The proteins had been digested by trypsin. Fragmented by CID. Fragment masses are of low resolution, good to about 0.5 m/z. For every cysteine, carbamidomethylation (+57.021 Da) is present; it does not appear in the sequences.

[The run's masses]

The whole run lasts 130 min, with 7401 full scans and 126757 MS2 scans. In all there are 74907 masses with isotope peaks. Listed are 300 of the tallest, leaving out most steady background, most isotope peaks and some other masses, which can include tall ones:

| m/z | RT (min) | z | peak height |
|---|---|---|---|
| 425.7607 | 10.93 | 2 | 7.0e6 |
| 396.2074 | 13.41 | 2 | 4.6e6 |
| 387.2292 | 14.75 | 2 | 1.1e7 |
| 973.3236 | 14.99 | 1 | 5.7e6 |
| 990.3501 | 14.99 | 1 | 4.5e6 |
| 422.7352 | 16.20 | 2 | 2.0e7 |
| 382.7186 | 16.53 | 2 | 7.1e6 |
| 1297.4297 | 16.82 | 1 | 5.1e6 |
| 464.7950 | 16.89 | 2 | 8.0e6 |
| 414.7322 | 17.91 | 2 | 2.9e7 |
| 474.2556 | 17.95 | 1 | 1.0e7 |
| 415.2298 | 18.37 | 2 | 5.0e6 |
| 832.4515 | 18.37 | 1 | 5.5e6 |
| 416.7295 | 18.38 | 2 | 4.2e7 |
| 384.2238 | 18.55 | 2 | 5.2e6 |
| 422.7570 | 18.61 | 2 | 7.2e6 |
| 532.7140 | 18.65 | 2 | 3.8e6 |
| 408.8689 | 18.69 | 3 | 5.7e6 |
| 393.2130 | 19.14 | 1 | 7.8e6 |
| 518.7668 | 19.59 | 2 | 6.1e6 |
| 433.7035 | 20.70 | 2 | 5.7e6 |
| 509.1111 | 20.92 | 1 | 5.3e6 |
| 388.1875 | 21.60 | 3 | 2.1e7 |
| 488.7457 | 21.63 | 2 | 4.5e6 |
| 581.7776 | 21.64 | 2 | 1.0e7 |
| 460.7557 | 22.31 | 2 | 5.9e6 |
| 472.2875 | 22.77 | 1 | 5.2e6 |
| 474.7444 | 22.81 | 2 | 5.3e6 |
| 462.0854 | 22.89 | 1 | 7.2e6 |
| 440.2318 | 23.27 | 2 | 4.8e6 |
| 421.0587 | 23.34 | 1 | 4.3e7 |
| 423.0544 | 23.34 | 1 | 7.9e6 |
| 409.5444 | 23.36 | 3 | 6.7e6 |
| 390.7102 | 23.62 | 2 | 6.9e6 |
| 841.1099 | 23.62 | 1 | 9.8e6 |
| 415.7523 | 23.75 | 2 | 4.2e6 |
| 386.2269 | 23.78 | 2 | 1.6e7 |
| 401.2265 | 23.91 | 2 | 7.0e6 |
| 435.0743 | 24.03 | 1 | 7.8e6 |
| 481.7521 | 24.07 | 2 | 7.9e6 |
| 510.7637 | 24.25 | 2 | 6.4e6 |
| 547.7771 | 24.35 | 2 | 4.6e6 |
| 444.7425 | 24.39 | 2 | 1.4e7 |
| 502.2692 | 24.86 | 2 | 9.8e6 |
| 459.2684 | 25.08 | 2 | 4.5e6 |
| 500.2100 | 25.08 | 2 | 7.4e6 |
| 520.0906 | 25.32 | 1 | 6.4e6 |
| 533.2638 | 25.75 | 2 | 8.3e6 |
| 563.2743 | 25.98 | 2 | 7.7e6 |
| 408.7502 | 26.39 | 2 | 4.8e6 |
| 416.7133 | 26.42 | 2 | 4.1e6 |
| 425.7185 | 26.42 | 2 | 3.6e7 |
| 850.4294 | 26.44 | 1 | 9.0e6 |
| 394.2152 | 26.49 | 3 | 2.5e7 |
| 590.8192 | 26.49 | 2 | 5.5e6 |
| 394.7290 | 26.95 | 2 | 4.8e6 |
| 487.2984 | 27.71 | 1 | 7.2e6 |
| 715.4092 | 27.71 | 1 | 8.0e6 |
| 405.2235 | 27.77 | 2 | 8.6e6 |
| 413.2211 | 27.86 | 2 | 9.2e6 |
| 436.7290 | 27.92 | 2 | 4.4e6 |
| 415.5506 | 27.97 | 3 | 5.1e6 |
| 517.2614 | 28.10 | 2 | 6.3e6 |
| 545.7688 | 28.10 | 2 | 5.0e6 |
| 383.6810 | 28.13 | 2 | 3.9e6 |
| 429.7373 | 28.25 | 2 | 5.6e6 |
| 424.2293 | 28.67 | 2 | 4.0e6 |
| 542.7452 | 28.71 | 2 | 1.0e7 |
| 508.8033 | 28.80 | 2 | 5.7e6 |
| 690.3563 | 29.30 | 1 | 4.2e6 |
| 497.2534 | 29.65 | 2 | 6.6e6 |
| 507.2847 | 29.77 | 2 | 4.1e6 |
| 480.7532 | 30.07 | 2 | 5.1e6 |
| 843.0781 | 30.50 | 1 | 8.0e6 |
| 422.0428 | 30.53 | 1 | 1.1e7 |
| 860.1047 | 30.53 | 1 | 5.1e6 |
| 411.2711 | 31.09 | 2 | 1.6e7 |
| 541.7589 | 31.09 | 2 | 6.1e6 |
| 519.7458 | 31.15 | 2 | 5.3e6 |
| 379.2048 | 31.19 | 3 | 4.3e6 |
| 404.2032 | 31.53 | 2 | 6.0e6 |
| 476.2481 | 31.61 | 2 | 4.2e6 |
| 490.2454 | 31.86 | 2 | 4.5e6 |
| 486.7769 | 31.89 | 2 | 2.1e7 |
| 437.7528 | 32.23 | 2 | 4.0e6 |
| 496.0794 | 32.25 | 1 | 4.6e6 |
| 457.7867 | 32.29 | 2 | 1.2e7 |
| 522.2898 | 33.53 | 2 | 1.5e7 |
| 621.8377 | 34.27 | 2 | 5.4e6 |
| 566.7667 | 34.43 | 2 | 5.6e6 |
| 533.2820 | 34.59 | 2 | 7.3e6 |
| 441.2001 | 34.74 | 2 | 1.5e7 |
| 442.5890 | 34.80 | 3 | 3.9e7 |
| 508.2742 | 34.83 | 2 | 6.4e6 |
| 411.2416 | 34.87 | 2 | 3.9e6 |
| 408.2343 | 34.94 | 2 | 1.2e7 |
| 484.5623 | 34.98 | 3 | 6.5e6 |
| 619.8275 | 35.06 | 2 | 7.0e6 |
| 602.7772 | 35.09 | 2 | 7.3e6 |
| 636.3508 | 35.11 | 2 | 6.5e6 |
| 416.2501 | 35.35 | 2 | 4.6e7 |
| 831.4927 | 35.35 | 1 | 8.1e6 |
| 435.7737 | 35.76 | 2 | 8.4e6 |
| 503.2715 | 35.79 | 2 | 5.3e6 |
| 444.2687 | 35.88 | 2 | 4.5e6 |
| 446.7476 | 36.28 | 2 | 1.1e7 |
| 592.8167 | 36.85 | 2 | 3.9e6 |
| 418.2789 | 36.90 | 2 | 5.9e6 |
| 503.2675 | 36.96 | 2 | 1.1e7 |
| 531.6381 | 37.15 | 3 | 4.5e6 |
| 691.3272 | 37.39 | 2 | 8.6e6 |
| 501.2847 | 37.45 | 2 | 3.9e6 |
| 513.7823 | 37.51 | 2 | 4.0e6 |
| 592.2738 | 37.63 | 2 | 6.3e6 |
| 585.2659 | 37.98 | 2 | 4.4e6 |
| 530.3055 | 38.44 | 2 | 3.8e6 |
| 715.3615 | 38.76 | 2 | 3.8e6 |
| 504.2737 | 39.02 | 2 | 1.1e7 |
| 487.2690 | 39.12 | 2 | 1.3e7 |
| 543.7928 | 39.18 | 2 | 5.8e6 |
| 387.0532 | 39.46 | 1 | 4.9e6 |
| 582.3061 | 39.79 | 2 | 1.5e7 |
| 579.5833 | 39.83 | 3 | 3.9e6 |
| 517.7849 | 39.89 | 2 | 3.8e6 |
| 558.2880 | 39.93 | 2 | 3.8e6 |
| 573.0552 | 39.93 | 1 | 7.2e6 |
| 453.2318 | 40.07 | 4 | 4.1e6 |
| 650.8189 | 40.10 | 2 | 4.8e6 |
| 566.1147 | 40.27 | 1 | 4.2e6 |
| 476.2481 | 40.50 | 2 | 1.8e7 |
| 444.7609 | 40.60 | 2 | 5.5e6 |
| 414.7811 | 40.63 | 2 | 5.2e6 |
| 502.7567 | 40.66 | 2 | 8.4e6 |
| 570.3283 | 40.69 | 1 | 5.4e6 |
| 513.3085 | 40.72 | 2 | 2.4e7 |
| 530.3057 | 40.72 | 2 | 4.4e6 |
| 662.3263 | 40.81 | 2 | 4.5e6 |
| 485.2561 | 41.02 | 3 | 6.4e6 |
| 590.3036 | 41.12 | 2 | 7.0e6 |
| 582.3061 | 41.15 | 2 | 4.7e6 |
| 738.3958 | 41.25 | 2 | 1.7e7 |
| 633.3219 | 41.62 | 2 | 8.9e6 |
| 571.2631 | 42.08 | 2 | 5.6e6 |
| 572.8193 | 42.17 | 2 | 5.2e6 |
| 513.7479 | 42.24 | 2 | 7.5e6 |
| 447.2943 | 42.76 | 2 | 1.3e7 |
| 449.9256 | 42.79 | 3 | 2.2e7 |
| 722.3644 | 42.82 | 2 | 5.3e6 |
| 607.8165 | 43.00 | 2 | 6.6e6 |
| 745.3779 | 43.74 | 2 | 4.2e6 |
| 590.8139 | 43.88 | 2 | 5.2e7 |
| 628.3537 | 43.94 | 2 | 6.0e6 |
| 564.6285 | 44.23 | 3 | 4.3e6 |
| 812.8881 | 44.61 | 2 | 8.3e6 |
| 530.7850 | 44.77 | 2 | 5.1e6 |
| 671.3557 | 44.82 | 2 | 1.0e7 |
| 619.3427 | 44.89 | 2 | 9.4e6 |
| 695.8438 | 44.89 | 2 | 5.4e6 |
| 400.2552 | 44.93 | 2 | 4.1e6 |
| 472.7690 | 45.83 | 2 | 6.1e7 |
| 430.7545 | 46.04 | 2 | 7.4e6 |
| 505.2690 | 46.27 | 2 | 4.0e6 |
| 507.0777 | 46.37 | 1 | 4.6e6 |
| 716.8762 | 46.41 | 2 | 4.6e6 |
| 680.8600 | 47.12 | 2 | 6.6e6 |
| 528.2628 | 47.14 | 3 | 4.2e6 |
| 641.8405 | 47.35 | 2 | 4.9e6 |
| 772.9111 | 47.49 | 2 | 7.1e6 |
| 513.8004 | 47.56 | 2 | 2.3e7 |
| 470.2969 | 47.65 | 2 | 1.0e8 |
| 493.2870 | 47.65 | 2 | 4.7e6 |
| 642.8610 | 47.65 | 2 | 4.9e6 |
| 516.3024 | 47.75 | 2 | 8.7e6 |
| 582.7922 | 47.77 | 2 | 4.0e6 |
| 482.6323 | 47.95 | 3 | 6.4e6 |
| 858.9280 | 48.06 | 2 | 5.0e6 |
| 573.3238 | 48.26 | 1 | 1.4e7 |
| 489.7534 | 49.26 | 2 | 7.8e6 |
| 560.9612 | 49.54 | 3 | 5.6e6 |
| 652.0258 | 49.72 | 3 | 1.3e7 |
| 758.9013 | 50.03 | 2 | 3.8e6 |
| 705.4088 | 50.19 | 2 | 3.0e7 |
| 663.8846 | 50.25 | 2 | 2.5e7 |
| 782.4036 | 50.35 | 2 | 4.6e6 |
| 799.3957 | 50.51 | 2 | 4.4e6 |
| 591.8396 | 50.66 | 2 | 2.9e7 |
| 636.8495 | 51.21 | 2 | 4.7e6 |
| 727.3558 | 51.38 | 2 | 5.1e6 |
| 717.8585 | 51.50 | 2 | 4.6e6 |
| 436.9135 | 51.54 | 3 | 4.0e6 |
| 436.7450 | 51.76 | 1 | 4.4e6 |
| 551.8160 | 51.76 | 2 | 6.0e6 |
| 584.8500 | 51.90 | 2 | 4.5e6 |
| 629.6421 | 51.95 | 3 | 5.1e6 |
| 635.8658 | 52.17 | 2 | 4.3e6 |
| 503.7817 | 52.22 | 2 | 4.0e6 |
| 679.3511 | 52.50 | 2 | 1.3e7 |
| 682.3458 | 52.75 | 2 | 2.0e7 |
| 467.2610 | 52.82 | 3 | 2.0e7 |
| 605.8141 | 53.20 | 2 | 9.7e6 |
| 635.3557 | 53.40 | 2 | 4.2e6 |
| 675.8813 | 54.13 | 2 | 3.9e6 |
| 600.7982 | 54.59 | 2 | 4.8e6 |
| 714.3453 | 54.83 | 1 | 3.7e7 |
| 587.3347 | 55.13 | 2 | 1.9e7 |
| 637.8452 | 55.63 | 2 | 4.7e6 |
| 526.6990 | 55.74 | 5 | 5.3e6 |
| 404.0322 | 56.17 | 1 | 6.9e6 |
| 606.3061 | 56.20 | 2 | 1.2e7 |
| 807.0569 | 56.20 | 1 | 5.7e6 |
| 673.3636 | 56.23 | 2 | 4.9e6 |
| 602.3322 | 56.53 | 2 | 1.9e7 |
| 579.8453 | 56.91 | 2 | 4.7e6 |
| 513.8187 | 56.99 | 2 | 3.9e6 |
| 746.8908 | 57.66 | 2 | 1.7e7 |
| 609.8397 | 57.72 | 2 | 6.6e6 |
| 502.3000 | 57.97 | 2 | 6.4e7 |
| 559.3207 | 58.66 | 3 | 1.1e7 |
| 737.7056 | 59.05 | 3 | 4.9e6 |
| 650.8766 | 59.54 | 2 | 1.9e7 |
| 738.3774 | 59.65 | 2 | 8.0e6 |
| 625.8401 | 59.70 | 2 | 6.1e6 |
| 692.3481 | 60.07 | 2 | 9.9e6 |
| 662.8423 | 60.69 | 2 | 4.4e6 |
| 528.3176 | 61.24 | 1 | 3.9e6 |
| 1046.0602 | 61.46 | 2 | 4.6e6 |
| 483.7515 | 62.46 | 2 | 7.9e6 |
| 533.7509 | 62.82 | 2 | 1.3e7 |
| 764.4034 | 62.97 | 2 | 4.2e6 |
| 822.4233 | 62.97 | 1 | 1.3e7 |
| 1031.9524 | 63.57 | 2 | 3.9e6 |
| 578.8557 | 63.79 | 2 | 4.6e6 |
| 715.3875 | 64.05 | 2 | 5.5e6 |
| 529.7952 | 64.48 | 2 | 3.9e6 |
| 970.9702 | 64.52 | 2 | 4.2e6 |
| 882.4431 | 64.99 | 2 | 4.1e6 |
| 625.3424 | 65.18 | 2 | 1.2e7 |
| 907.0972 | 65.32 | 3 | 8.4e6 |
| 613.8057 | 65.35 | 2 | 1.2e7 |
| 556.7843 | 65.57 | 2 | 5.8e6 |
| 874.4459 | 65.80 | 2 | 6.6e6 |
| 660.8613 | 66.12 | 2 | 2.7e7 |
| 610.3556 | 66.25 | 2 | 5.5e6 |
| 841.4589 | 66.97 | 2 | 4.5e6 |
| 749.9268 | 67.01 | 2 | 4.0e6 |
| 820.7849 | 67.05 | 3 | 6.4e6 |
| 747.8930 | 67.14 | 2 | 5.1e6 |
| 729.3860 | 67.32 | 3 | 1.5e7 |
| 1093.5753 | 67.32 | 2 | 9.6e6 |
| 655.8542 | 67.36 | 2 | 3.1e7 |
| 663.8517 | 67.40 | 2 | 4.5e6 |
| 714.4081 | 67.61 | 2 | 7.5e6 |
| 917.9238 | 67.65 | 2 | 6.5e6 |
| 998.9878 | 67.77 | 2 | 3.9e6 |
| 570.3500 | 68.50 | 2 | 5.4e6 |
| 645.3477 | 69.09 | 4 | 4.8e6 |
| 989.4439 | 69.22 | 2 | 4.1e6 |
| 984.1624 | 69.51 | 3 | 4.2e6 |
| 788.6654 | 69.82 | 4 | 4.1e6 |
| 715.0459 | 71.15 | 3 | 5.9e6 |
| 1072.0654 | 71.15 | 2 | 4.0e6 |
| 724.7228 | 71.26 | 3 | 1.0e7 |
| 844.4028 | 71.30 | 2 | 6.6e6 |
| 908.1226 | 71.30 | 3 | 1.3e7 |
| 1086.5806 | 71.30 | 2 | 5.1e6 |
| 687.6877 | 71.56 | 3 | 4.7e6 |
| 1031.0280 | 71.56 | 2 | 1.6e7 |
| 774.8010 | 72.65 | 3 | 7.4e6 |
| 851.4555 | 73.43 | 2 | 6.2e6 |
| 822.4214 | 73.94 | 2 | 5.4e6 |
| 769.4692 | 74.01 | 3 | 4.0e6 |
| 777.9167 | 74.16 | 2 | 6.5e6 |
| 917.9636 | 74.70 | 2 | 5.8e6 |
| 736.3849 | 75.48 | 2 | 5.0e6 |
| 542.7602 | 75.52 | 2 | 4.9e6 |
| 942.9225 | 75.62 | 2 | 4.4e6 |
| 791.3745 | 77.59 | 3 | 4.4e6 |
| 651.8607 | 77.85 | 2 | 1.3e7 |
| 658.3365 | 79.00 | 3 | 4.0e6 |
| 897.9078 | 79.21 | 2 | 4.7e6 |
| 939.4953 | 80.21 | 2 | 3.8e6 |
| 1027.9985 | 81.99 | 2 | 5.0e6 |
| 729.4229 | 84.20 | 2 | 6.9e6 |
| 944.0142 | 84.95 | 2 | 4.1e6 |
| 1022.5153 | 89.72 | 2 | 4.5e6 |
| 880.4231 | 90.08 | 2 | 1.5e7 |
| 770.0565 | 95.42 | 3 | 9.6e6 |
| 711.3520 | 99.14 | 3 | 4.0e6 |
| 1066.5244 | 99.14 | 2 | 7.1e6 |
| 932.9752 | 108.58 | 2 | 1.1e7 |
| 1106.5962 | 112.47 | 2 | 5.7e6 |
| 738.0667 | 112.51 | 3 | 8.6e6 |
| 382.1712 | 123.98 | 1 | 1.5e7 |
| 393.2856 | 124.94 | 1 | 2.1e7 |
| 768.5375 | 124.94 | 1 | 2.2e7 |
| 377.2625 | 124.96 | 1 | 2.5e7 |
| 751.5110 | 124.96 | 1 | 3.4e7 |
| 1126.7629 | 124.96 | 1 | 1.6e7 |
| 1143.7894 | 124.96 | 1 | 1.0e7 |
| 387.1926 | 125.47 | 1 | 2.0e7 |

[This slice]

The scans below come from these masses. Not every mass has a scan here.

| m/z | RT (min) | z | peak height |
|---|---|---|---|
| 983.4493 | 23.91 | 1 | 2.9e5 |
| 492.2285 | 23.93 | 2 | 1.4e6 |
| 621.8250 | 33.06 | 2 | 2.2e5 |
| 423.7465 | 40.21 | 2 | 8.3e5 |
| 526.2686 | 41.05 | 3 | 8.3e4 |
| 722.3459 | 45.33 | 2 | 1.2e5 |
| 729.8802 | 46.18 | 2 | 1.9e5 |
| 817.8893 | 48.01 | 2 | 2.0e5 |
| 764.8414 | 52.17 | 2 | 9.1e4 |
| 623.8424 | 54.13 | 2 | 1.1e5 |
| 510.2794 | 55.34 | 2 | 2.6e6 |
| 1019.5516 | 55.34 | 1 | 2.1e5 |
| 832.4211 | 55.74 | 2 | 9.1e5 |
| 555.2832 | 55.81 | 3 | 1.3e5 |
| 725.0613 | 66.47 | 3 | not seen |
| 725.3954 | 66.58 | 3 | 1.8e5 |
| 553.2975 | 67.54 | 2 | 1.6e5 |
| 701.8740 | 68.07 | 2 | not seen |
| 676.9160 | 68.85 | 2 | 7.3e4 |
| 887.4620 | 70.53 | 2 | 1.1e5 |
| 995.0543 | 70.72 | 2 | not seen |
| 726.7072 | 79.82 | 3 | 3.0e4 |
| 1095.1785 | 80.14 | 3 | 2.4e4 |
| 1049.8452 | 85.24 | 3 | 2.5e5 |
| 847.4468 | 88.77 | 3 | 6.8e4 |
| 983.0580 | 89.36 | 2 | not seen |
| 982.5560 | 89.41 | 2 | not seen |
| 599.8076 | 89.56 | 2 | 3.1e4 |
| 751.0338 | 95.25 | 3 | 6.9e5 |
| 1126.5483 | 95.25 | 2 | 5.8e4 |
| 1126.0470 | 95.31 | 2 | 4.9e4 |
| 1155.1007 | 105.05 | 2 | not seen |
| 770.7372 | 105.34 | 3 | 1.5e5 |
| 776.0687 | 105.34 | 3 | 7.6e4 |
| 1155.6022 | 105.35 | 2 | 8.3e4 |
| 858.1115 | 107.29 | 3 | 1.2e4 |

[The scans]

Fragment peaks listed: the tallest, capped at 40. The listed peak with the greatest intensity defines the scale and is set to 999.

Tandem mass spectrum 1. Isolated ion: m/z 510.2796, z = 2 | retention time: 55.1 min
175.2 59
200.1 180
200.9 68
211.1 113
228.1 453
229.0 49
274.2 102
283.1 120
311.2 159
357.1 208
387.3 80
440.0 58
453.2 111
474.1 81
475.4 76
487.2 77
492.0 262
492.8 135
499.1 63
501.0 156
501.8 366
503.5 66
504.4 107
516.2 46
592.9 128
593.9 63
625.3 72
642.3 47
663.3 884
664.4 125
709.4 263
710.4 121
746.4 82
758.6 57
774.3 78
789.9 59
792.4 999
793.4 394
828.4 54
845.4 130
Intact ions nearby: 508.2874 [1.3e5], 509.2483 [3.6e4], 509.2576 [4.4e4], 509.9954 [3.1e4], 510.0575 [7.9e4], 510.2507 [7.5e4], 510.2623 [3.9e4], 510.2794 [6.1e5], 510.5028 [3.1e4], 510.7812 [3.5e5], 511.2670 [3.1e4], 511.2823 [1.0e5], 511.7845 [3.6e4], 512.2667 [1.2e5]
Annotation: 175.2 -> y1; 274.2 -> y2; 387.3 -> y3; 516.2 -> y4; 663.3 -> y5; 792.4 -> y6; 453.2 -> y7²⁺; 228.1 -> b2; 357.1 -> b3; 746.4 -> b6; 845.4 -> b7; 774.3 -> y6-H2O; 211.1 -> b2-NH3; 487.2 -> b4-NH3; 828.4 -> b7-NH3; 200.1 -> a2; 664.4 -> y5 13C; 793.4 -> y6 13C
Peptide call: NLEFELVR
ID confidence: 0.99

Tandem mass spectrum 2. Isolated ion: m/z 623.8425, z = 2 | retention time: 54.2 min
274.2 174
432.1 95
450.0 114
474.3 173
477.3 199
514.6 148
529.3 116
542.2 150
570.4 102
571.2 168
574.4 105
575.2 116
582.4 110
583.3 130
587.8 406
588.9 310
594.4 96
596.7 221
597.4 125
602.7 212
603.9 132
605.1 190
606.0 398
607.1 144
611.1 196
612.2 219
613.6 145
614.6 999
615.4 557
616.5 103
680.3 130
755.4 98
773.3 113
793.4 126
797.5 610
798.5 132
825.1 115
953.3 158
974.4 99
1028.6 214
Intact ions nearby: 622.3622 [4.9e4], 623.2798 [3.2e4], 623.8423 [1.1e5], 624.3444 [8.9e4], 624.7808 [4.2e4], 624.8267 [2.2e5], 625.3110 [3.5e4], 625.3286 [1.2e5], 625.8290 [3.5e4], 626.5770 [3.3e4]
Annotation: 474.3 -> y4; 797.5 -> y7; 1028.6 -> y10; 450.0 -> b5; 773.3 -> b8; 570.4 -> y5-NH3; 432.1 -> b5-H2O; 529.3 -> b6-H2O; 755.4 -> b8-H2O; 614.6 -> parent-H2O²⁺; 798.5 -> y7 13C
Peptide call: AFSGSPIIGEIR
ID confidence: 0.90

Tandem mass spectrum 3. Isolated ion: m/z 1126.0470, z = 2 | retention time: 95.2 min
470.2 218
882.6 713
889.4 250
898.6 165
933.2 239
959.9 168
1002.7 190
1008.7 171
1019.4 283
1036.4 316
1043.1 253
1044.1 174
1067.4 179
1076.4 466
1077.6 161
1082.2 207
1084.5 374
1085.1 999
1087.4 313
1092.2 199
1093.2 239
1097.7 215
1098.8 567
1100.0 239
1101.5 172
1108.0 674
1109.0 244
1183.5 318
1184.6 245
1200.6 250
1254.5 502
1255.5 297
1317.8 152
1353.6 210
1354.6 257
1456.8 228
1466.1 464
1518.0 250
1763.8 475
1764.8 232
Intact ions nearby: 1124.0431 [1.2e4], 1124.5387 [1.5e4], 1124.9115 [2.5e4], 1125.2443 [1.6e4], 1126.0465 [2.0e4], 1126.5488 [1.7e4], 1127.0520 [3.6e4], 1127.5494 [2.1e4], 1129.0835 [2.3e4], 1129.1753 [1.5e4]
Annotation: 889.4 -> y7; 1036.4 -> y8; 1183.5 -> y9; 1254.5 -> y10; 1353.6 -> y11; 1763.8 -> y15; 882.6 -> y15²⁺; 933.2 -> y16²⁺; 898.6 -> b9; 470.2 -> b5-H2O; 1019.4 -> y8-NH3 or y18²⁺; 1184.6 -> y9 13C; 1255.5 -> y10 13C; 1764.8 -> y15 13C
Peptide call: DVATTPAELVAFFHDMSLMR
ID confidence: 0.90

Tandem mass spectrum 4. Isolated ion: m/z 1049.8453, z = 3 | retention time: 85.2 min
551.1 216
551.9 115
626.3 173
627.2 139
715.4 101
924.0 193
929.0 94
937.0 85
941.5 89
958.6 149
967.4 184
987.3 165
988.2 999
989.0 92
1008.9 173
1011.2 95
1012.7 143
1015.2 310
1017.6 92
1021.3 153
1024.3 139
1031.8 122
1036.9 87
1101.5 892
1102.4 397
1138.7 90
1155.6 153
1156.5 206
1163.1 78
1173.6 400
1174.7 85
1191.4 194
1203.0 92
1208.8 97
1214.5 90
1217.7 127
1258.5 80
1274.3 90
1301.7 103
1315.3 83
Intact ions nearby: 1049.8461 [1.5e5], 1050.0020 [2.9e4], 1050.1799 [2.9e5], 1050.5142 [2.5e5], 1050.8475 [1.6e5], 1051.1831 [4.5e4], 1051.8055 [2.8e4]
Annotation: 626.3 -> y6; 1101.5 -> y10; 1214.5 -> y11; 1301.7 -> y12; 988.2 -> y17²⁺; 715.4 -> b7; 1173.6 -> b11; 924.0 -> b16²⁺; 967.4 -> b17²⁺; 1024.3 -> b18²⁺; 1155.6 -> b11-H2O; 958.6 -> b17-H2O²⁺; 1015.2 -> b18-H2O²⁺; 1102.4 -> y10 13C; 1174.7 -> b11 13C
Peptide call: VNSLTSIDTEIPYSYYSLPFCAPPEGVK
ID confidence: 0.60

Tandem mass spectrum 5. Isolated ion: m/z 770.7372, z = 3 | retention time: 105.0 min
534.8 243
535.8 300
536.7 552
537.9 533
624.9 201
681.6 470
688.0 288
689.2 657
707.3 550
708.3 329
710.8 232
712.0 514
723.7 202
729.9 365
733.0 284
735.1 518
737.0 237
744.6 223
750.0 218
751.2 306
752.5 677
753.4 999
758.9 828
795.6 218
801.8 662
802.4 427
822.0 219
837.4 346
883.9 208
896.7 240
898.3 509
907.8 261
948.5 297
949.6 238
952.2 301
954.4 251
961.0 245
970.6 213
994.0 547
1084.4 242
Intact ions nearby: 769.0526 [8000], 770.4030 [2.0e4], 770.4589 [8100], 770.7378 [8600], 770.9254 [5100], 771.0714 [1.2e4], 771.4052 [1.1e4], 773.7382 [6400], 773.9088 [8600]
Annotation: 707.3 -> y6; 948.5 -> y8; 624.9 -> b12²⁺; 681.6 -> b13²⁺; 801.8 -> b15²⁺; 837.4 -> b16²⁺; 952.2 -> b18²⁺; 708.3 -> y6 13C
Peptide call: ASYGVENPIFAVIQLAQTTMR selected as M+1
ID confidence: 0.60

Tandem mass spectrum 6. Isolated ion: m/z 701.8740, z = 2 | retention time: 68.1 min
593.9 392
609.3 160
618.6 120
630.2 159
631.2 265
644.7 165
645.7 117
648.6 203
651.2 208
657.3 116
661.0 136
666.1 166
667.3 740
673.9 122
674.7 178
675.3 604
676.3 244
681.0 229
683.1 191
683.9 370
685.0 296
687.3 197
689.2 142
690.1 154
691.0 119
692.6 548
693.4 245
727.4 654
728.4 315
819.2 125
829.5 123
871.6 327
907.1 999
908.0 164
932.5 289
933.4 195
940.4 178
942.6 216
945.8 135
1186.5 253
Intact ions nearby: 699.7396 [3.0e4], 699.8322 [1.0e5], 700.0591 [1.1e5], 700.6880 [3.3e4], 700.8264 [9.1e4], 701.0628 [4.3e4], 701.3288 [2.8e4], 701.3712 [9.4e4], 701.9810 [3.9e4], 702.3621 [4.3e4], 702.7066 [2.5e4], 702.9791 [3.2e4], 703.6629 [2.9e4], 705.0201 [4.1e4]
Annotation: 630.2 -> y5; 727.4 -> y6; 609.3 -> y10²⁺; 675.3 -> b6; 871.6 -> b8; 657.3 -> b6-H2O; 692.6 -> parent-H2O²⁺; 676.3 -> b6 13C; 728.4 -> y6 13C
Peptide call: LAFDDLPVDIQR selected as M+1
ID confidence: 0.70

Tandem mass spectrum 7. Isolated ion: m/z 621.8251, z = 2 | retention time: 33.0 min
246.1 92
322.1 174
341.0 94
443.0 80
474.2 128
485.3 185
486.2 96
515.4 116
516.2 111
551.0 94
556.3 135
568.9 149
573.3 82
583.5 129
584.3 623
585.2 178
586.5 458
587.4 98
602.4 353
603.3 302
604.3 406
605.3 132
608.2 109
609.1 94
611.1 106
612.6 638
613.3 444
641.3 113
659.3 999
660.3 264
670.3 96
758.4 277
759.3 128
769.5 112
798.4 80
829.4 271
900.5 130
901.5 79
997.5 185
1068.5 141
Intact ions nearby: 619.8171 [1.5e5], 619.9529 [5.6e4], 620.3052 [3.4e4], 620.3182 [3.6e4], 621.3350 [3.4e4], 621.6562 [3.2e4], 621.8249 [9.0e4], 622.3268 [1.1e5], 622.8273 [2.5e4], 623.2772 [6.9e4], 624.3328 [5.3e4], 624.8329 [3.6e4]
Annotation: 246.1 -> y2; 474.2 -> y4; 602.4 -> y5; 659.3 -> y6; 758.4 -> y7; 829.4 -> y8; 900.5 -> y9; 515.4 -> y10²⁺; 551.0 -> y11²⁺; 586.5 -> y12²⁺; 485.3 -> b6; 584.3 -> b7; 641.3 -> b8; 769.5 -> b9; 997.5 -> b11; 1068.5 -> b12; 556.3 -> a7; 612.6 -> parent-H2O²⁺; 585.2 -> b7 13C; 660.3 -> y6 13C; 759.3 -> y7 13C; 901.5 -> y9 13C
Peptide call: AAAEAAVGQDLAR
ID confidence: 0.99

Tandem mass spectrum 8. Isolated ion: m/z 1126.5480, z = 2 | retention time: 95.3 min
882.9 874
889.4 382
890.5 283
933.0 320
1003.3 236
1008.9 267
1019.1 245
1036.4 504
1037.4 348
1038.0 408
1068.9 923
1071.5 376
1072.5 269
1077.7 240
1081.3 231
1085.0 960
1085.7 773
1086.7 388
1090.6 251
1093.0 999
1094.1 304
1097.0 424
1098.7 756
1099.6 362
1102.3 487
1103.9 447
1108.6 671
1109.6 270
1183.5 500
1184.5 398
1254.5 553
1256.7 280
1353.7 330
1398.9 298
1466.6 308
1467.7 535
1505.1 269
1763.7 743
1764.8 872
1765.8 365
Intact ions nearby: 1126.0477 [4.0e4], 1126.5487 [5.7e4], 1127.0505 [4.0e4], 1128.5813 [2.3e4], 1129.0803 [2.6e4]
Annotation: 889.4 -> y7; 1036.4 -> y8; 1183.5 -> y9; 1254.5 -> y10; 1353.7 -> y11; 1466.6 -> y12; 1763.7 -> y15; 882.9 -> y15²⁺; 933.0 -> y16²⁺; 1019.1 -> y18²⁺; 1037.4 -> y8 13C; 1184.5 -> y9 13C; 1764.8 -> y15 13C
Peptide call: DVATTPAELVAFFHDMSLMR selected as M+1
ID confidence: 0.90

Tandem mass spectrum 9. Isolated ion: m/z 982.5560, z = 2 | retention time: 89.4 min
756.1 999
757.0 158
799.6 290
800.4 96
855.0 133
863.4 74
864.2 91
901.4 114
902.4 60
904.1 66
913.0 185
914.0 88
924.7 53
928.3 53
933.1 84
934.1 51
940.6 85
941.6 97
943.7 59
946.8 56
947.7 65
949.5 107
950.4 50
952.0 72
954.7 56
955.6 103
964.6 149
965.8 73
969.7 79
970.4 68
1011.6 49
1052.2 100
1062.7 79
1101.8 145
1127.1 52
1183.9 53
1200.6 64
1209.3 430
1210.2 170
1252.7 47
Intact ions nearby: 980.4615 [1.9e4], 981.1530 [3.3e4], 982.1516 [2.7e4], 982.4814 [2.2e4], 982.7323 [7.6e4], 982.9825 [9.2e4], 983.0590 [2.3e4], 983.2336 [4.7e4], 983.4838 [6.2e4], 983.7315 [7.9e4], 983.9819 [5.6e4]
Annotation: 940.6 -> y8; 1011.6 -> y9; 1252.7 -> y11
Peptide call: ELGGLELIQAPLLDVEVR
ID confidence: 0.60

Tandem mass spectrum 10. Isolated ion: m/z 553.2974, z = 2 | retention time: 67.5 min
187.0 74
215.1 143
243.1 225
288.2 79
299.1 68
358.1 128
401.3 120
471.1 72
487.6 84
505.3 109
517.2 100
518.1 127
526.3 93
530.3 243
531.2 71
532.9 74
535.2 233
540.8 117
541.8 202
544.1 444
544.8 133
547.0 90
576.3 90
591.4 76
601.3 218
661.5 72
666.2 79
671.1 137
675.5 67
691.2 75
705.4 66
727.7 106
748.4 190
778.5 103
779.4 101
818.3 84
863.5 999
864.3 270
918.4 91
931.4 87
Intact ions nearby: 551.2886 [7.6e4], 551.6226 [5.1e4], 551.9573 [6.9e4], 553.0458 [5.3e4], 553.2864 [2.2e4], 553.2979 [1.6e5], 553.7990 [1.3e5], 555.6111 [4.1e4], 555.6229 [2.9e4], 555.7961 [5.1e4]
Annotation: 288.2 -> y2; 401.3 -> y3; 530.3 -> y4; 601.3 -> y5; 748.4 -> y6; 863.5 -> y7; 243.1 -> b2; 358.1 -> b3; 505.3 -> b4; 576.3 -> b5; 705.4 -> b6; 818.3 -> b7; 931.4 -> b8; 215.1 -> a2; 544.1 -> parent-H2O²⁺; 531.2 -> y4 13C; 864.3 -> y7 13C
Peptide call: LEDFAELLR
ID confidence: 0.99

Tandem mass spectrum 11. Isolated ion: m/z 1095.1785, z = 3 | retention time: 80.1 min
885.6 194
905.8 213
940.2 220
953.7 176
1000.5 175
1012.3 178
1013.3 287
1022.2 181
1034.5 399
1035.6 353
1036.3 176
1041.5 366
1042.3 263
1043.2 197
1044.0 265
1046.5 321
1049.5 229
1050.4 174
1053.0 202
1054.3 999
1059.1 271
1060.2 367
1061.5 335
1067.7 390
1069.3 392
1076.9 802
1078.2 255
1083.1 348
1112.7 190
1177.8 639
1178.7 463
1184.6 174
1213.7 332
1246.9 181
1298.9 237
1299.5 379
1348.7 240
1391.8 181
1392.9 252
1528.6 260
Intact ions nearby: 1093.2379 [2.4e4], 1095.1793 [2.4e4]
Annotation: 1041.5 -> y9; 1299.5 -> y11; 1177.8 -> y20²⁺; 1298.9 -> y22²⁺; 1391.8 -> y24²⁺
Peptide call: QVGTNSVEIATDWLFSHPEEPPEDDELAR selected as M+2
ID confidence: 0.35

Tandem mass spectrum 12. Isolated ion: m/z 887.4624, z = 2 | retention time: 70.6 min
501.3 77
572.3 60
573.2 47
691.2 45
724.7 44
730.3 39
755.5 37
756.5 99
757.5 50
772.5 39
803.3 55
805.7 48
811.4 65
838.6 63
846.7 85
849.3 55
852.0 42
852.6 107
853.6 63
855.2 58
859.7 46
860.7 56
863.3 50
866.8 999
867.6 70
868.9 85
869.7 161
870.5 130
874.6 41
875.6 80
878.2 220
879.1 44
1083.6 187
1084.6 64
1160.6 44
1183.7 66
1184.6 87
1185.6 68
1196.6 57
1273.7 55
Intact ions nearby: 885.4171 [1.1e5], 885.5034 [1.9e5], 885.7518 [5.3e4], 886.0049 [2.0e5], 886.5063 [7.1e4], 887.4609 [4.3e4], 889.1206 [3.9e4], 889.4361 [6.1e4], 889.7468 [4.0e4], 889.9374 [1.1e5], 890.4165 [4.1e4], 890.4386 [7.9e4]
Annotation: 501.3 -> y4; 572.3 -> y5; 756.5 -> y7; 1083.6 -> y10; 1196.6 -> y11; 691.2 -> b7; 1273.7 -> b13; 1184.6 -> b12-H2O; 878.2 -> parent-H2O²⁺; 757.5 -> y7 13C; 1084.6 -> y10 13C
Peptide call: QGASSFLPVMALAPQEK
ID confidence: 0.90

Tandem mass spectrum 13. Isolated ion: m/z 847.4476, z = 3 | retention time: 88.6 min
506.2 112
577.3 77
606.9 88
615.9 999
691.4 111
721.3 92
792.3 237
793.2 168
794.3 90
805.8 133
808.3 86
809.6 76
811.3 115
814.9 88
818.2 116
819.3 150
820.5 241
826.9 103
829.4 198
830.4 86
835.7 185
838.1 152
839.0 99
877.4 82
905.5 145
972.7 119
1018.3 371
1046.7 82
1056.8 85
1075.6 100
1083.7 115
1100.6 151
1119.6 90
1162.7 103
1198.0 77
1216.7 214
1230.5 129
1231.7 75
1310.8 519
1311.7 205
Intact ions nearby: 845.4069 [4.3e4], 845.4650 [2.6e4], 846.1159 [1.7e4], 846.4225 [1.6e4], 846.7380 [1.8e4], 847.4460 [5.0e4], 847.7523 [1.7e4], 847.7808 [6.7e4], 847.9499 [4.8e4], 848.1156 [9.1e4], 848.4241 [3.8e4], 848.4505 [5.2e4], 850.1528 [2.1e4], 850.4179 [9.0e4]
Annotation: 506.2 -> y4; 577.3 -> y5; 691.4 -> y6; 792.3 -> y7; 905.5 -> y8; 1230.5 -> y11; 615.9 -> y11²⁺; 721.3 -> y13²⁺; 972.7 -> y18²⁺; 1100.6 -> b11; 1310.8 -> b13; 1018.3 -> b20²⁺; 1083.7 -> b21²⁺; 1231.7 -> y11 13C; 1311.7 -> b13 13C
Peptide call: IISLGIGDTTEPIPEVITNAMAER
ID confidence: 0.90

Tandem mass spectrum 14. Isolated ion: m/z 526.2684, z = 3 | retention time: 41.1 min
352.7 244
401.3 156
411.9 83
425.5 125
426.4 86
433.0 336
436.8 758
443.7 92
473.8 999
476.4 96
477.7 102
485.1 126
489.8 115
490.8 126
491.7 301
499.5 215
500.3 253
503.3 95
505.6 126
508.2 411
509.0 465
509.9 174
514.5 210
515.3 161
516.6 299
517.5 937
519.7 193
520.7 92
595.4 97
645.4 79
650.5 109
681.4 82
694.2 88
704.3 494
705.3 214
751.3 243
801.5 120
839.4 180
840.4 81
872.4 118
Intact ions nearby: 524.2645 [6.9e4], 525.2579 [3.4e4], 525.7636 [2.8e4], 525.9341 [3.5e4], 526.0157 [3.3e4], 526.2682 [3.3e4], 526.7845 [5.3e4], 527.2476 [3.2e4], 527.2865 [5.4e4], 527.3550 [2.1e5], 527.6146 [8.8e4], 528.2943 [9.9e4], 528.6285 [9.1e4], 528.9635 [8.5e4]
Annotation: 704.3 -> y6; 509.0 -> y9²⁺; 595.4 -> y11²⁺; 801.5 -> b7; 401.3 -> b7²⁺; 872.4 -> b8; 436.8 -> b8²⁺; 485.1 -> b9²⁺; 476.4 -> b9-H2O²⁺; 705.3 -> y6 13C
Peptide call: KEEATEIAPFDPTK selected as M+1
ID confidence: 0.50

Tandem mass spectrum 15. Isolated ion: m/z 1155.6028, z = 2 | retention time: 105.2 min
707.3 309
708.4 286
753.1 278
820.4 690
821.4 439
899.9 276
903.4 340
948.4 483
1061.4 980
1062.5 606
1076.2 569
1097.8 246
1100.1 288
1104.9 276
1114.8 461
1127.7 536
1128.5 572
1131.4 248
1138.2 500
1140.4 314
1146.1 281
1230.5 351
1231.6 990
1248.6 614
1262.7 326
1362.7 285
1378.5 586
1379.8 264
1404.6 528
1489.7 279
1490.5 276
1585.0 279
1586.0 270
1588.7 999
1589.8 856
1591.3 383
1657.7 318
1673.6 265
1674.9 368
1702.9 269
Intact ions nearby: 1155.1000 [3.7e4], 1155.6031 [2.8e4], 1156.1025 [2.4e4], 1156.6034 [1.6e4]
Annotation: 707.3 -> y6; 820.4 -> y7; 948.4 -> y8; 1231.6 -> y11; 1378.5 -> y12; 1588.7 -> y14; 1702.9 -> y15; 1076.2 -> y19²⁺; 1248.6 -> b12; 1489.7 -> b14; 1131.4 -> b11-H2O; 903.4 -> a9; 1061.4 -> y9 or b10-NH3; 1146.1 -> parent-H2O²⁺; 821.4 -> y7 13C; 1589.8 -> y14 13C
Peptide call: ASYGVENPIFAVIQLAQTTMR selected as M+1
ID confidence: 0.99

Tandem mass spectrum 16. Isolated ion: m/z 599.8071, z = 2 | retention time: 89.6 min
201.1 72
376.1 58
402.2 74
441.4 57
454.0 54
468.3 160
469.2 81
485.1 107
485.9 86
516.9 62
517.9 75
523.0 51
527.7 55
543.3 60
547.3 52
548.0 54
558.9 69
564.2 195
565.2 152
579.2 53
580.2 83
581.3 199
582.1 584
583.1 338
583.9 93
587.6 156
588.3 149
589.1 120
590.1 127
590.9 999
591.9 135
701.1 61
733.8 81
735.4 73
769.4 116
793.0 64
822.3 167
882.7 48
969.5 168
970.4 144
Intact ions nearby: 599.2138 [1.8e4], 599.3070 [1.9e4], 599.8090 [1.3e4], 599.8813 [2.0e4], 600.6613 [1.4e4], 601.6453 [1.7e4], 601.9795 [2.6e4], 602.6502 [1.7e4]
Annotation: 402.2 -> y3; 588.3 -> y4; 735.4 -> y5; 822.3 -> y6; 969.5 -> y7; 485.1 -> y7²⁺; 376.1 -> b3; 201.1 -> a2; 590.1 -> parent-H2O²⁺
Peptide call: DIFSFWLNR selected as M+1
ID confidence: 0.99

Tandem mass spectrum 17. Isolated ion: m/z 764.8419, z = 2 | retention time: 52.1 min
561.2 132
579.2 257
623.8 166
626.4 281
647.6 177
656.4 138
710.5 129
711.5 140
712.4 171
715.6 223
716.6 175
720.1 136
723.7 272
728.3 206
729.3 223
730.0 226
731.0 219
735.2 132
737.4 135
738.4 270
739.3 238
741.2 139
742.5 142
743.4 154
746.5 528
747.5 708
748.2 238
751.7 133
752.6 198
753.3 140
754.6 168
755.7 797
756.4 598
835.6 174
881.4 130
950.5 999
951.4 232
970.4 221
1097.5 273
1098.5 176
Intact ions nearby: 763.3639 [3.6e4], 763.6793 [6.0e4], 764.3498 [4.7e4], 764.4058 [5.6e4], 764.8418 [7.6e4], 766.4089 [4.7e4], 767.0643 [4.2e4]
Annotation: 626.4 -> y6; 950.5 -> y9; 1097.5 -> y10; 656.4 -> y12²⁺; 579.2 -> b5; 561.2 -> b5-H2O; 755.7 -> parent-H2O²⁺; 951.4 -> y9 13C; 1098.5 -> y10 13C
Peptide call: GCTLM[+15.9949]PNIGYGSDK
ID confidence: 0.90

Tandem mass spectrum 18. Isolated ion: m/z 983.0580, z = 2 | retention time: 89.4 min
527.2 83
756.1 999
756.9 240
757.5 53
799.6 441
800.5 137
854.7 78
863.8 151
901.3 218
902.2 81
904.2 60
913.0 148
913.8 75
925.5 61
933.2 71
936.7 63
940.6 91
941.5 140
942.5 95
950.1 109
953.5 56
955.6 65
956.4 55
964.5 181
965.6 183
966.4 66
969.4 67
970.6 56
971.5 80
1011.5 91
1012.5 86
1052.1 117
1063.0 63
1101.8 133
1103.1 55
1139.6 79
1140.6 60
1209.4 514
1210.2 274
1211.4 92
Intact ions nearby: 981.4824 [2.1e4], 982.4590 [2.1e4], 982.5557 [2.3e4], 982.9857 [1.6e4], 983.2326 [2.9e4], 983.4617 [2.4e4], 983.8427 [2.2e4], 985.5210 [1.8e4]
Annotation: 940.6 -> y8; 1011.5 -> y9; 1139.6 -> y10; 953.5 -> b9; 925.5 -> a9; 1140.6 -> y10 13C
Peptide call: ELGGLELIQAPLLDVEVR selected as M+1
ID confidence: 0.50
Other contenders: VVATWLAISAKHRTQQR [0.20]
Different peptides fit this precursor.

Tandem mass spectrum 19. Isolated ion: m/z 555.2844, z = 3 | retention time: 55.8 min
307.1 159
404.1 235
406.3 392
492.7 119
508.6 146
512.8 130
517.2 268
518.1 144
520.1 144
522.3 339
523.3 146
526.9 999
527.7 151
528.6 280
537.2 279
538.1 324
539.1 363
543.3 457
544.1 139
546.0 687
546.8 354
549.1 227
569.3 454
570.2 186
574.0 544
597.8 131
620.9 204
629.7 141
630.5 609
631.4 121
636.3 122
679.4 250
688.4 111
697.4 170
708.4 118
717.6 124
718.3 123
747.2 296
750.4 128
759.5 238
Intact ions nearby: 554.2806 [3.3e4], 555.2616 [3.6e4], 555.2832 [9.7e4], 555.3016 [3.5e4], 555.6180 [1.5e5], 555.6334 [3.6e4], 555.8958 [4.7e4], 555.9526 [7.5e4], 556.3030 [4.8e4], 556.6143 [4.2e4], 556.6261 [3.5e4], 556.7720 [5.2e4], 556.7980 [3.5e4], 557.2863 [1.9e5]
Annotation: 307.1 -> y2; 406.3 -> y3; 569.3 -> y4; 697.4 -> y6; 522.3 -> b5; 708.4 -> b7; 512.8 -> b11²⁺; 759.5 -> b15²⁺; 750.4 -> b15-H2O²⁺; 679.4 -> b14²⁺ or y6-H2O; 523.3 -> b5 13C; 570.2 -> y4 13C
Peptide call: LPIVVDASGDGAYVCK
ID confidence: 0.90

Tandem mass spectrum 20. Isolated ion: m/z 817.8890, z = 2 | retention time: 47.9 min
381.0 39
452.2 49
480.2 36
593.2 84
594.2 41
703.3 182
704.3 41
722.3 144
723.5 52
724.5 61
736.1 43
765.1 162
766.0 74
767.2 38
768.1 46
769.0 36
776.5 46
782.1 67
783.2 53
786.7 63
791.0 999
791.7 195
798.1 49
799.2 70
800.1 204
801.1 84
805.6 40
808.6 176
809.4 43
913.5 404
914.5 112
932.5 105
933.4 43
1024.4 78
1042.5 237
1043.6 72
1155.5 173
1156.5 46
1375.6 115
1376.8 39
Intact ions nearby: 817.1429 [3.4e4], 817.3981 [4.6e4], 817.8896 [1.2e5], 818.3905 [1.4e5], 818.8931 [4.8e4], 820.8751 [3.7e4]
Annotation: 703.3 -> y7; 913.5 -> y9; 1042.5 -> y10; 1155.5 -> y11; 1375.6 -> y13; 480.2 -> b4; 593.2 -> b5; 722.3 -> b6; 932.5 -> b8; 1024.4 -> y10-H2O; 452.2 -> a4; 808.6 -> parent-H2O²⁺; 594.2 -> b5 13C; 723.5 -> b6 13C; 933.4 -> b8 13C; 1043.6 -> y10 13C; 1156.5 -> y11 13C; 1376.8 -> y13 13C
Peptide call: VCGYIEPLPSDAEGK
ID confidence: 0.90

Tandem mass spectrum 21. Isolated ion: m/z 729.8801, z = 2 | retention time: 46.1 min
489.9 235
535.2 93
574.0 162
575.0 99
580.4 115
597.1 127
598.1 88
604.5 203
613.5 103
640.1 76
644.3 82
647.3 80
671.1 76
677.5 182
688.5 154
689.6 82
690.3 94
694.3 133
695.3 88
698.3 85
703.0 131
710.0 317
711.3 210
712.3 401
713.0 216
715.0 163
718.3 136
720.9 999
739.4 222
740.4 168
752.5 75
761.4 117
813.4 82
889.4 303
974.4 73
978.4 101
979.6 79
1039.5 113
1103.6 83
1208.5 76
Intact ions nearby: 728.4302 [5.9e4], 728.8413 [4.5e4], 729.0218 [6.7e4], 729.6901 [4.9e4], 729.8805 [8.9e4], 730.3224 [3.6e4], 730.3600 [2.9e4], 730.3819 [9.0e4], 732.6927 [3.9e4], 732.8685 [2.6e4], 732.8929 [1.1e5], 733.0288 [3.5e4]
Annotation: 690.3 -> y6; 761.4 -> y7; 889.4 -> y8; 1103.6 -> y10; 698.3 -> b6; 752.5 -> b7-NH3; 720.9 -> parent-H2O²⁺
Peptide call: QVQTLQADLESAR
ID confidence: 0.90

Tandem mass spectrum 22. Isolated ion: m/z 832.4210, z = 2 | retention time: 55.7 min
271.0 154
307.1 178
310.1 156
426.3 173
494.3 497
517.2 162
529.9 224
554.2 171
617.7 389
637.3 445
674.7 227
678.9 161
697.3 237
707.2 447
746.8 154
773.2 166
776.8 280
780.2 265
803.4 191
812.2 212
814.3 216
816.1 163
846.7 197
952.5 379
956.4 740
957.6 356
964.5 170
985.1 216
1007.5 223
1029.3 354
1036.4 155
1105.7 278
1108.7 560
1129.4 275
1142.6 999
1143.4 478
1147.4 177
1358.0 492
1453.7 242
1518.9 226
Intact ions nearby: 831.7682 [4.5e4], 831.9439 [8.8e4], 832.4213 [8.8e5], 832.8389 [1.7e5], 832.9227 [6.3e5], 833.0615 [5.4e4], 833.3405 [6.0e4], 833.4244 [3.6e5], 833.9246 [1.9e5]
Annotation: 307.1 -> y2; 697.3 -> y6; 812.2 -> y7; 956.4 -> y9; 1142.6 -> y11; 1453.7 -> y14; 637.3 -> b6; 1358.0 -> b14; 426.3 -> y8-H2O²⁺; 494.3 -> a5; 957.6 -> y9 13C; 1143.4 -> y11 13C
Peptide call: LPIVVDASGDGAYVCK
ID confidence: 0.90

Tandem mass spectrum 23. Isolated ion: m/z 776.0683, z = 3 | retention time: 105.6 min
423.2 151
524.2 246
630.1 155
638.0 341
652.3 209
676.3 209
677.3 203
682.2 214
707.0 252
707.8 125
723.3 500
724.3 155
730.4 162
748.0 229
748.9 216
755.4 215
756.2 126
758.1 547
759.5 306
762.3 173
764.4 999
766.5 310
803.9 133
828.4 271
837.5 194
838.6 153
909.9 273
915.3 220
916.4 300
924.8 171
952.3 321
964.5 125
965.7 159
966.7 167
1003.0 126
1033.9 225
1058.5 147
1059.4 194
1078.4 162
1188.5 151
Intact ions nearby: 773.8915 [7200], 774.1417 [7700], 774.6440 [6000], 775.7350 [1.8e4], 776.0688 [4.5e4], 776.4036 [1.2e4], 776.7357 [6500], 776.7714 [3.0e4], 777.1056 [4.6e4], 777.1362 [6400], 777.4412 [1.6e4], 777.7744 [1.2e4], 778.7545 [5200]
Annotation: 423.2 -> y3; 524.2 -> y4; 652.3 -> y5; 723.3 -> y6; 964.5 -> y8; 924.8 -> y16²⁺; 1078.4 -> b10; 837.5 -> b16²⁺; 952.3 -> b18²⁺; 828.4 -> b16-H2O²⁺; 1003.0 -> y18²⁺ or b19²⁺; 724.3 -> y6 13C
Peptide call: ASYGVENPIFAVIQLAQTTM[+15.9949]R selected as M+1
ID confidence: 0.85

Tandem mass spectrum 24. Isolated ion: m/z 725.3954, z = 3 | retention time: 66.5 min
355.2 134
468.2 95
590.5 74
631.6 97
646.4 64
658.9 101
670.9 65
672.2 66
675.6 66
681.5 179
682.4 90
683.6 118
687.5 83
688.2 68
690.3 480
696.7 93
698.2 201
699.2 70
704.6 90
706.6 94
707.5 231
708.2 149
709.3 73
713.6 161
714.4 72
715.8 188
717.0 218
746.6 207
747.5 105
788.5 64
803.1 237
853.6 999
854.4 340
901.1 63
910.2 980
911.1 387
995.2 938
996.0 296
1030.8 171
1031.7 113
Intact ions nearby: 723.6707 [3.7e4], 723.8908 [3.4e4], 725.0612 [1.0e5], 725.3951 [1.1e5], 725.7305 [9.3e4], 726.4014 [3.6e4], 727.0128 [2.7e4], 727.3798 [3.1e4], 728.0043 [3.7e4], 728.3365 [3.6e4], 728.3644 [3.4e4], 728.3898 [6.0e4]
Annotation: 646.4 -> y12²⁺; 746.6 -> y14²⁺; 803.1 -> y15²⁺; 853.6 -> y16²⁺; 910.2 -> y17²⁺; 995.2 -> y19²⁺; 1030.8 -> y20²⁺; 687.5 -> y20³⁺; 355.2 -> b4; 468.2 -> b5; 901.1 -> y17-H2O²⁺
Peptide call: IAGLITLEAEDSSASLDALKR selected as M+1
ID confidence: 0.90

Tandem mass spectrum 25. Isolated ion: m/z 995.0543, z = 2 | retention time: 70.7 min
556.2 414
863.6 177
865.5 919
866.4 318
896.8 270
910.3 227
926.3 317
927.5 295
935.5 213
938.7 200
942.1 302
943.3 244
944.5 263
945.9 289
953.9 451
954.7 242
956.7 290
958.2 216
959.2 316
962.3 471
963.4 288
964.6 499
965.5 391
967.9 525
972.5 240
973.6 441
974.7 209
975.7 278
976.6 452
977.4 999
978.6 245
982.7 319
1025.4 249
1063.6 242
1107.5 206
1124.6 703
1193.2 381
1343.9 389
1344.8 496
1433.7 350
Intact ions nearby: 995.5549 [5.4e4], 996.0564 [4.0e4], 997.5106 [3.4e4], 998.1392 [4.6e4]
Annotation: 865.5 -> y8; 964.6 -> y9; 1063.6 -> y10; 926.3 -> b10; 1025.4 -> b11; 1124.6 -> b12; 1107.5 -> b12-NH3; 556.2 -> y5 or b6; 1433.7 -> y14 or b15; 866.4 -> y8 13C; 965.5 -> y9 13C
Peptide call: AGQLADIDAAVVPLVPTNPK
ID confidence: 0.90

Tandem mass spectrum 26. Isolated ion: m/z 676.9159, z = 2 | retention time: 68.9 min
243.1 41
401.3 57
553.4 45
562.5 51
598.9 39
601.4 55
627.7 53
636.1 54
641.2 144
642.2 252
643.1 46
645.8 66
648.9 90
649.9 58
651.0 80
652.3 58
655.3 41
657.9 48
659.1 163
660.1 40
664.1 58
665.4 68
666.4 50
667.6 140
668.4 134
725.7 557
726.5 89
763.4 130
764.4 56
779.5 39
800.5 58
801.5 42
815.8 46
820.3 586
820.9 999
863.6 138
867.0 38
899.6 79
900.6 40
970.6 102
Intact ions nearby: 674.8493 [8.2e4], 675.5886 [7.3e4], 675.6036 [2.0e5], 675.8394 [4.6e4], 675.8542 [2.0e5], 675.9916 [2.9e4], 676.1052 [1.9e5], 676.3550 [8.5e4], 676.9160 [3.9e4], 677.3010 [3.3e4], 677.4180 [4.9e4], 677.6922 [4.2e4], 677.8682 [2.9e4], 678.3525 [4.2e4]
Annotation: 401.3 -> y3; 800.5 -> y7; 899.6 -> y8; 970.6 -> y9; 598.9 -> y11²⁺; 667.6 -> b7; 900.6 -> y8 13C
Peptide call: VGLIAVNDGILLR
ID confidence: 0.90

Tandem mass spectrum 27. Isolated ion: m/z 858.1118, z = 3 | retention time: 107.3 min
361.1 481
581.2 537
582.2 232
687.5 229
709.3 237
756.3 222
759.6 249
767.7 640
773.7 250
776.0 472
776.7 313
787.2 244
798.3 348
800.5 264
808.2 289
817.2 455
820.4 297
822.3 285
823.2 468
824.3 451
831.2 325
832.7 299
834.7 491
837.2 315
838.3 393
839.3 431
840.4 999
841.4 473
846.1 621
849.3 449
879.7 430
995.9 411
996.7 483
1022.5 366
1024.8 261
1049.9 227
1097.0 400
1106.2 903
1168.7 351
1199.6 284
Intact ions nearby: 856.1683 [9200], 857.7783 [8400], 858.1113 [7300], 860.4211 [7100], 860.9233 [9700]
Annotation: 361.1 -> y3; 581.2 -> y5; 709.3 -> y6; 822.3 -> y7; 837.2 -> b7; 767.7 -> b14²⁺; 995.9 -> b18²⁺; 1024.8 -> b19²⁺; 1106.2 -> b20²⁺; 1199.6 -> b22²⁺; 582.2 -> y5 13C
Peptide call: DDVWHALIVVISNASELQGYSVR selected as M+1
ID confidence: 0.90

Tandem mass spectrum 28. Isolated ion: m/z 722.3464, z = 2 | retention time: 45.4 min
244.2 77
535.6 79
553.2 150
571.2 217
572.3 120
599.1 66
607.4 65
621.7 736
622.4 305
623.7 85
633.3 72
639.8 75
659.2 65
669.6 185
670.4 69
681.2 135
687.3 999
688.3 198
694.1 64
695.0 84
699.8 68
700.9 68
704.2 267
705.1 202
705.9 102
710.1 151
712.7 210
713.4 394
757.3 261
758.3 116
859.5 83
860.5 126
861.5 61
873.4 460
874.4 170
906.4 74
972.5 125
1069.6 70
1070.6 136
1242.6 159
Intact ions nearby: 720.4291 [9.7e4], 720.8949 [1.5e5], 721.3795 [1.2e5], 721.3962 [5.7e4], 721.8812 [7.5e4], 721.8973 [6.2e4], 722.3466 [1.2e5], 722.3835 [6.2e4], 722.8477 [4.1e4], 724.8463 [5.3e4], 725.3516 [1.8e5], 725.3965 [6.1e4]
Annotation: 687.3 -> y6; 873.4 -> y7; 972.5 -> y8; 571.2 -> b6; 757.3 -> b7; 670.4 -> y6-NH3; 607.4 -> y11-H2O²⁺; 553.2 -> b6-H2O; 713.4 -> parent-H2O²⁺; 688.3 -> y6 13C; 758.3 -> b7 13C; 874.4 -> y7 13C
Peptide call: DPTGTVWPADTQR
ID confidence: 0.90

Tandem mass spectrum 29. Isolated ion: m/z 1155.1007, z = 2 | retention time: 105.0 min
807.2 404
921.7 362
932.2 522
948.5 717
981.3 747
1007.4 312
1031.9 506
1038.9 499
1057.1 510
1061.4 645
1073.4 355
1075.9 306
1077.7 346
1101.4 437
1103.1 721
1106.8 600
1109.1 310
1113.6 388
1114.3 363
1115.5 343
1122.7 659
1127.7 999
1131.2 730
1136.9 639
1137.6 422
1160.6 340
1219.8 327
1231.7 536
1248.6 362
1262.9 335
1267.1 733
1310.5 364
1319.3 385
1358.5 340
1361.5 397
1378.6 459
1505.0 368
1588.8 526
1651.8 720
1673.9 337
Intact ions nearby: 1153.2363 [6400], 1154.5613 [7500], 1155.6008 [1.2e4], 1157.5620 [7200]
Annotation: 948.5 -> y8; 1061.4 -> y9; 1160.6 -> y10; 1231.7 -> y11; 1378.6 -> y12; 1588.8 -> y14; 1075.9 -> y19²⁺; 1248.6 -> b12; 1361.5 -> b13; 1673.9 -> b16
Peptide call: ASYGVENPIFAVIQLAQTTMR
ID confidence: 0.90

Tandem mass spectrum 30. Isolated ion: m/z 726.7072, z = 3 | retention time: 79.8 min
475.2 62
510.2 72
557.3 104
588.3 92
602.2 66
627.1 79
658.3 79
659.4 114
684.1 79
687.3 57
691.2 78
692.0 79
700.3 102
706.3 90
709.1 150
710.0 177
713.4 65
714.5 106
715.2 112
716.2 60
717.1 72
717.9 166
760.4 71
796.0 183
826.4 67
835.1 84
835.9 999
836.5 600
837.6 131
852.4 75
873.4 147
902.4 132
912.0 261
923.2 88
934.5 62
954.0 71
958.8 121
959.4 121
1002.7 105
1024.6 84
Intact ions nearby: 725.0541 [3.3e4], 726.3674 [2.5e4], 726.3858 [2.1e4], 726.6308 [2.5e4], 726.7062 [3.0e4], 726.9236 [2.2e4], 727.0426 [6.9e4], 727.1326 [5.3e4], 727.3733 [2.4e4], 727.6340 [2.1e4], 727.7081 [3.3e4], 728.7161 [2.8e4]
Annotation: 475.2 -> y4; 588.3 -> y5; 659.4 -> y6; 557.3 -> y10²⁺; 687.3 -> y12²⁺; 835.1 -> y15²⁺; 510.2 -> b5; 706.3 -> b7; 934.5 -> b9; 760.4 -> b14²⁺; 796.0 -> b15²⁺; 852.4 -> b16²⁺; 959.4 -> b18²⁺; 1002.7 -> b19²⁺
Peptide call: SPPDIPVVEMPEDLALNVSR
ID confidence: 0.90

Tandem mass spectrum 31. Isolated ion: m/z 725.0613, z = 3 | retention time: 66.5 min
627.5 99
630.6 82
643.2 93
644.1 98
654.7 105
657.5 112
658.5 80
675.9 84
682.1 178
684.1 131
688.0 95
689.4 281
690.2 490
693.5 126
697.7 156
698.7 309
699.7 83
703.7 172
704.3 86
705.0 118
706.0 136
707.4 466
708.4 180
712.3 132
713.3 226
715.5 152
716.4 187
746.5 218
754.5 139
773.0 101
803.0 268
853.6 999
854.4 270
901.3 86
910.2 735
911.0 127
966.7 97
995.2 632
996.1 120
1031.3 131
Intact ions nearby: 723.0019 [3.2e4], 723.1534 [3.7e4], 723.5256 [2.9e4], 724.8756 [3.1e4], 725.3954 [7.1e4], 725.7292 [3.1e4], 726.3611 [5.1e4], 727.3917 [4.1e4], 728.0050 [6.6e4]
Annotation: 715.5 -> y6; 682.1 -> y13²⁺; 746.5 -> y14²⁺; 803.0 -> y15²⁺; 853.6 -> y16²⁺; 910.2 -> y17²⁺; 966.7 -> y18²⁺; 995.2 -> y19²⁺
Peptide call: IAGLITLEAEDSSASLDALKR
ID confidence: 0.90

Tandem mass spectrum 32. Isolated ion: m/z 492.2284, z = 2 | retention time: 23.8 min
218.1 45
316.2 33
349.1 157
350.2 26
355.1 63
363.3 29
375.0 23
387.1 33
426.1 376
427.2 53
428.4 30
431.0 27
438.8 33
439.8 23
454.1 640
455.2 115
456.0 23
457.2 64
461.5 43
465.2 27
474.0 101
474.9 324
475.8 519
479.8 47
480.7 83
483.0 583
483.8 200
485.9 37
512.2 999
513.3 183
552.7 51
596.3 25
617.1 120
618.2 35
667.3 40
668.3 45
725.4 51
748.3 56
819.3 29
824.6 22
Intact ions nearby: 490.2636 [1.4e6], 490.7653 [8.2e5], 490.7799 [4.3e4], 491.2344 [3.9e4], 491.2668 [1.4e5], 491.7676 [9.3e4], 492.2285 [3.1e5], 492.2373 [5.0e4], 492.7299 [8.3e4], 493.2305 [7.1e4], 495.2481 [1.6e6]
Annotation: 218.1 -> y2; 349.1 -> y3; 512.2 -> y4; 725.4 -> y6; 363.3 -> y6²⁺; 355.1 -> b3-H2O; 454.1 -> b4-H2O; 617.1 -> b5-H2O; 748.3 -> b6-H2O; 819.3 -> b7-H2O; 483.0 -> parent-H2O²⁺; 350.2 -> y3 13C; 513.3 -> y4 13C
Peptide call: EENVYMAK
ID confidence: 0.90

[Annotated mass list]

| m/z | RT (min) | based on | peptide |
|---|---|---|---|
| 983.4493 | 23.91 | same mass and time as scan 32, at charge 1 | EENVYMAK |
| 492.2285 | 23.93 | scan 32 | EENVYMAK |
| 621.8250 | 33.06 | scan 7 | AAAEAAVGQDLAR |
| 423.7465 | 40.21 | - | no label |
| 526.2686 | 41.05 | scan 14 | KEEATEIAPFDPTK selected as M+1 (uncertain) |
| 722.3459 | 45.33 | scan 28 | DPTGTVWPADTQR |
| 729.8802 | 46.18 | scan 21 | QVQTLQADLESAR |
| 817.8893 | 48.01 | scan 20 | VCGYIEPLPSDAEGK |
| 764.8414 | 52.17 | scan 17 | GCTLM[+15.9949]PNIGYGSDK |
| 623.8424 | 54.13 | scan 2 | AFSGSPIIGEIR |
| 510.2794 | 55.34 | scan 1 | NLEFELVR |
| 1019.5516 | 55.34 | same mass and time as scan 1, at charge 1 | NLEFELVR |
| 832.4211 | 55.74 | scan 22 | LPIVVDASGDGAYVCK |
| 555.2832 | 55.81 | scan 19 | LPIVVDASGDGAYVCK |
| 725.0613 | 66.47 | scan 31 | IAGLITLEAEDSSASLDALKR |
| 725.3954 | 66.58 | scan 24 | IAGLITLEAEDSSASLDALKR selected as M+1 |
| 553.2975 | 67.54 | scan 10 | LEDFAELLR |
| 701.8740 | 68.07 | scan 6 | LAFDDLPVDIQR selected as M+1 (uncertain) |
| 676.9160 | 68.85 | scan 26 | VGLIAVNDGILLR |
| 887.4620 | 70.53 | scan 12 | QGASSFLPVMALAPQEK |
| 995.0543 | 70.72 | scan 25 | AGQLADIDAAVVPLVPTNPK |
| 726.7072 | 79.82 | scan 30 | SPPDIPVVEMPEDLALNVSR |
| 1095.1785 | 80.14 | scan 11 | QVGTNSVEIATDWLFSHPEEPPEDDELAR selected as M+2 (only a guess) |
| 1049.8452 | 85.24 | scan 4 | VNSLTSIDTEIPYSYYSLPFCAPPEGVK (uncertain) |
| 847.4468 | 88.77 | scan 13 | IISLGIGDTTEPIPEVITNAMAER |
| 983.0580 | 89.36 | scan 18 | ELGGLELIQAPLLDVEVR selected as M+1 (only a guess) |
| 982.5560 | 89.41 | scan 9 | ELGGLELIQAPLLDVEVR (uncertain) |
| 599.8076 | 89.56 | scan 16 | DIFSFWLNR selected as M+1 |
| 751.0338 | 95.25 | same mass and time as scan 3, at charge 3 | DVATTPAELVAFFHDMSLMR |
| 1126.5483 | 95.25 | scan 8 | DVATTPAELVAFFHDMSLMR selected as M+1 |
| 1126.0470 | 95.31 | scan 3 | DVATTPAELVAFFHDMSLMR |
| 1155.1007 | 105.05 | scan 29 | ASYGVENPIFAVIQLAQTTMR |
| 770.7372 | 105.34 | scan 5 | ASYGVENPIFAVIQLAQTTMR selected as M+1 (uncertain) |
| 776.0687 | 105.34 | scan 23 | ASYGVENPIFAVIQLAQTTM[+15.9949]R selected as M+1 |
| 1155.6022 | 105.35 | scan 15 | ASYGVENPIFAVIQLAQTTMR selected as M+1 |
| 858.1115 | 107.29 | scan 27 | DDVWHALIVVISNASELQGYSVR selected as M+1 |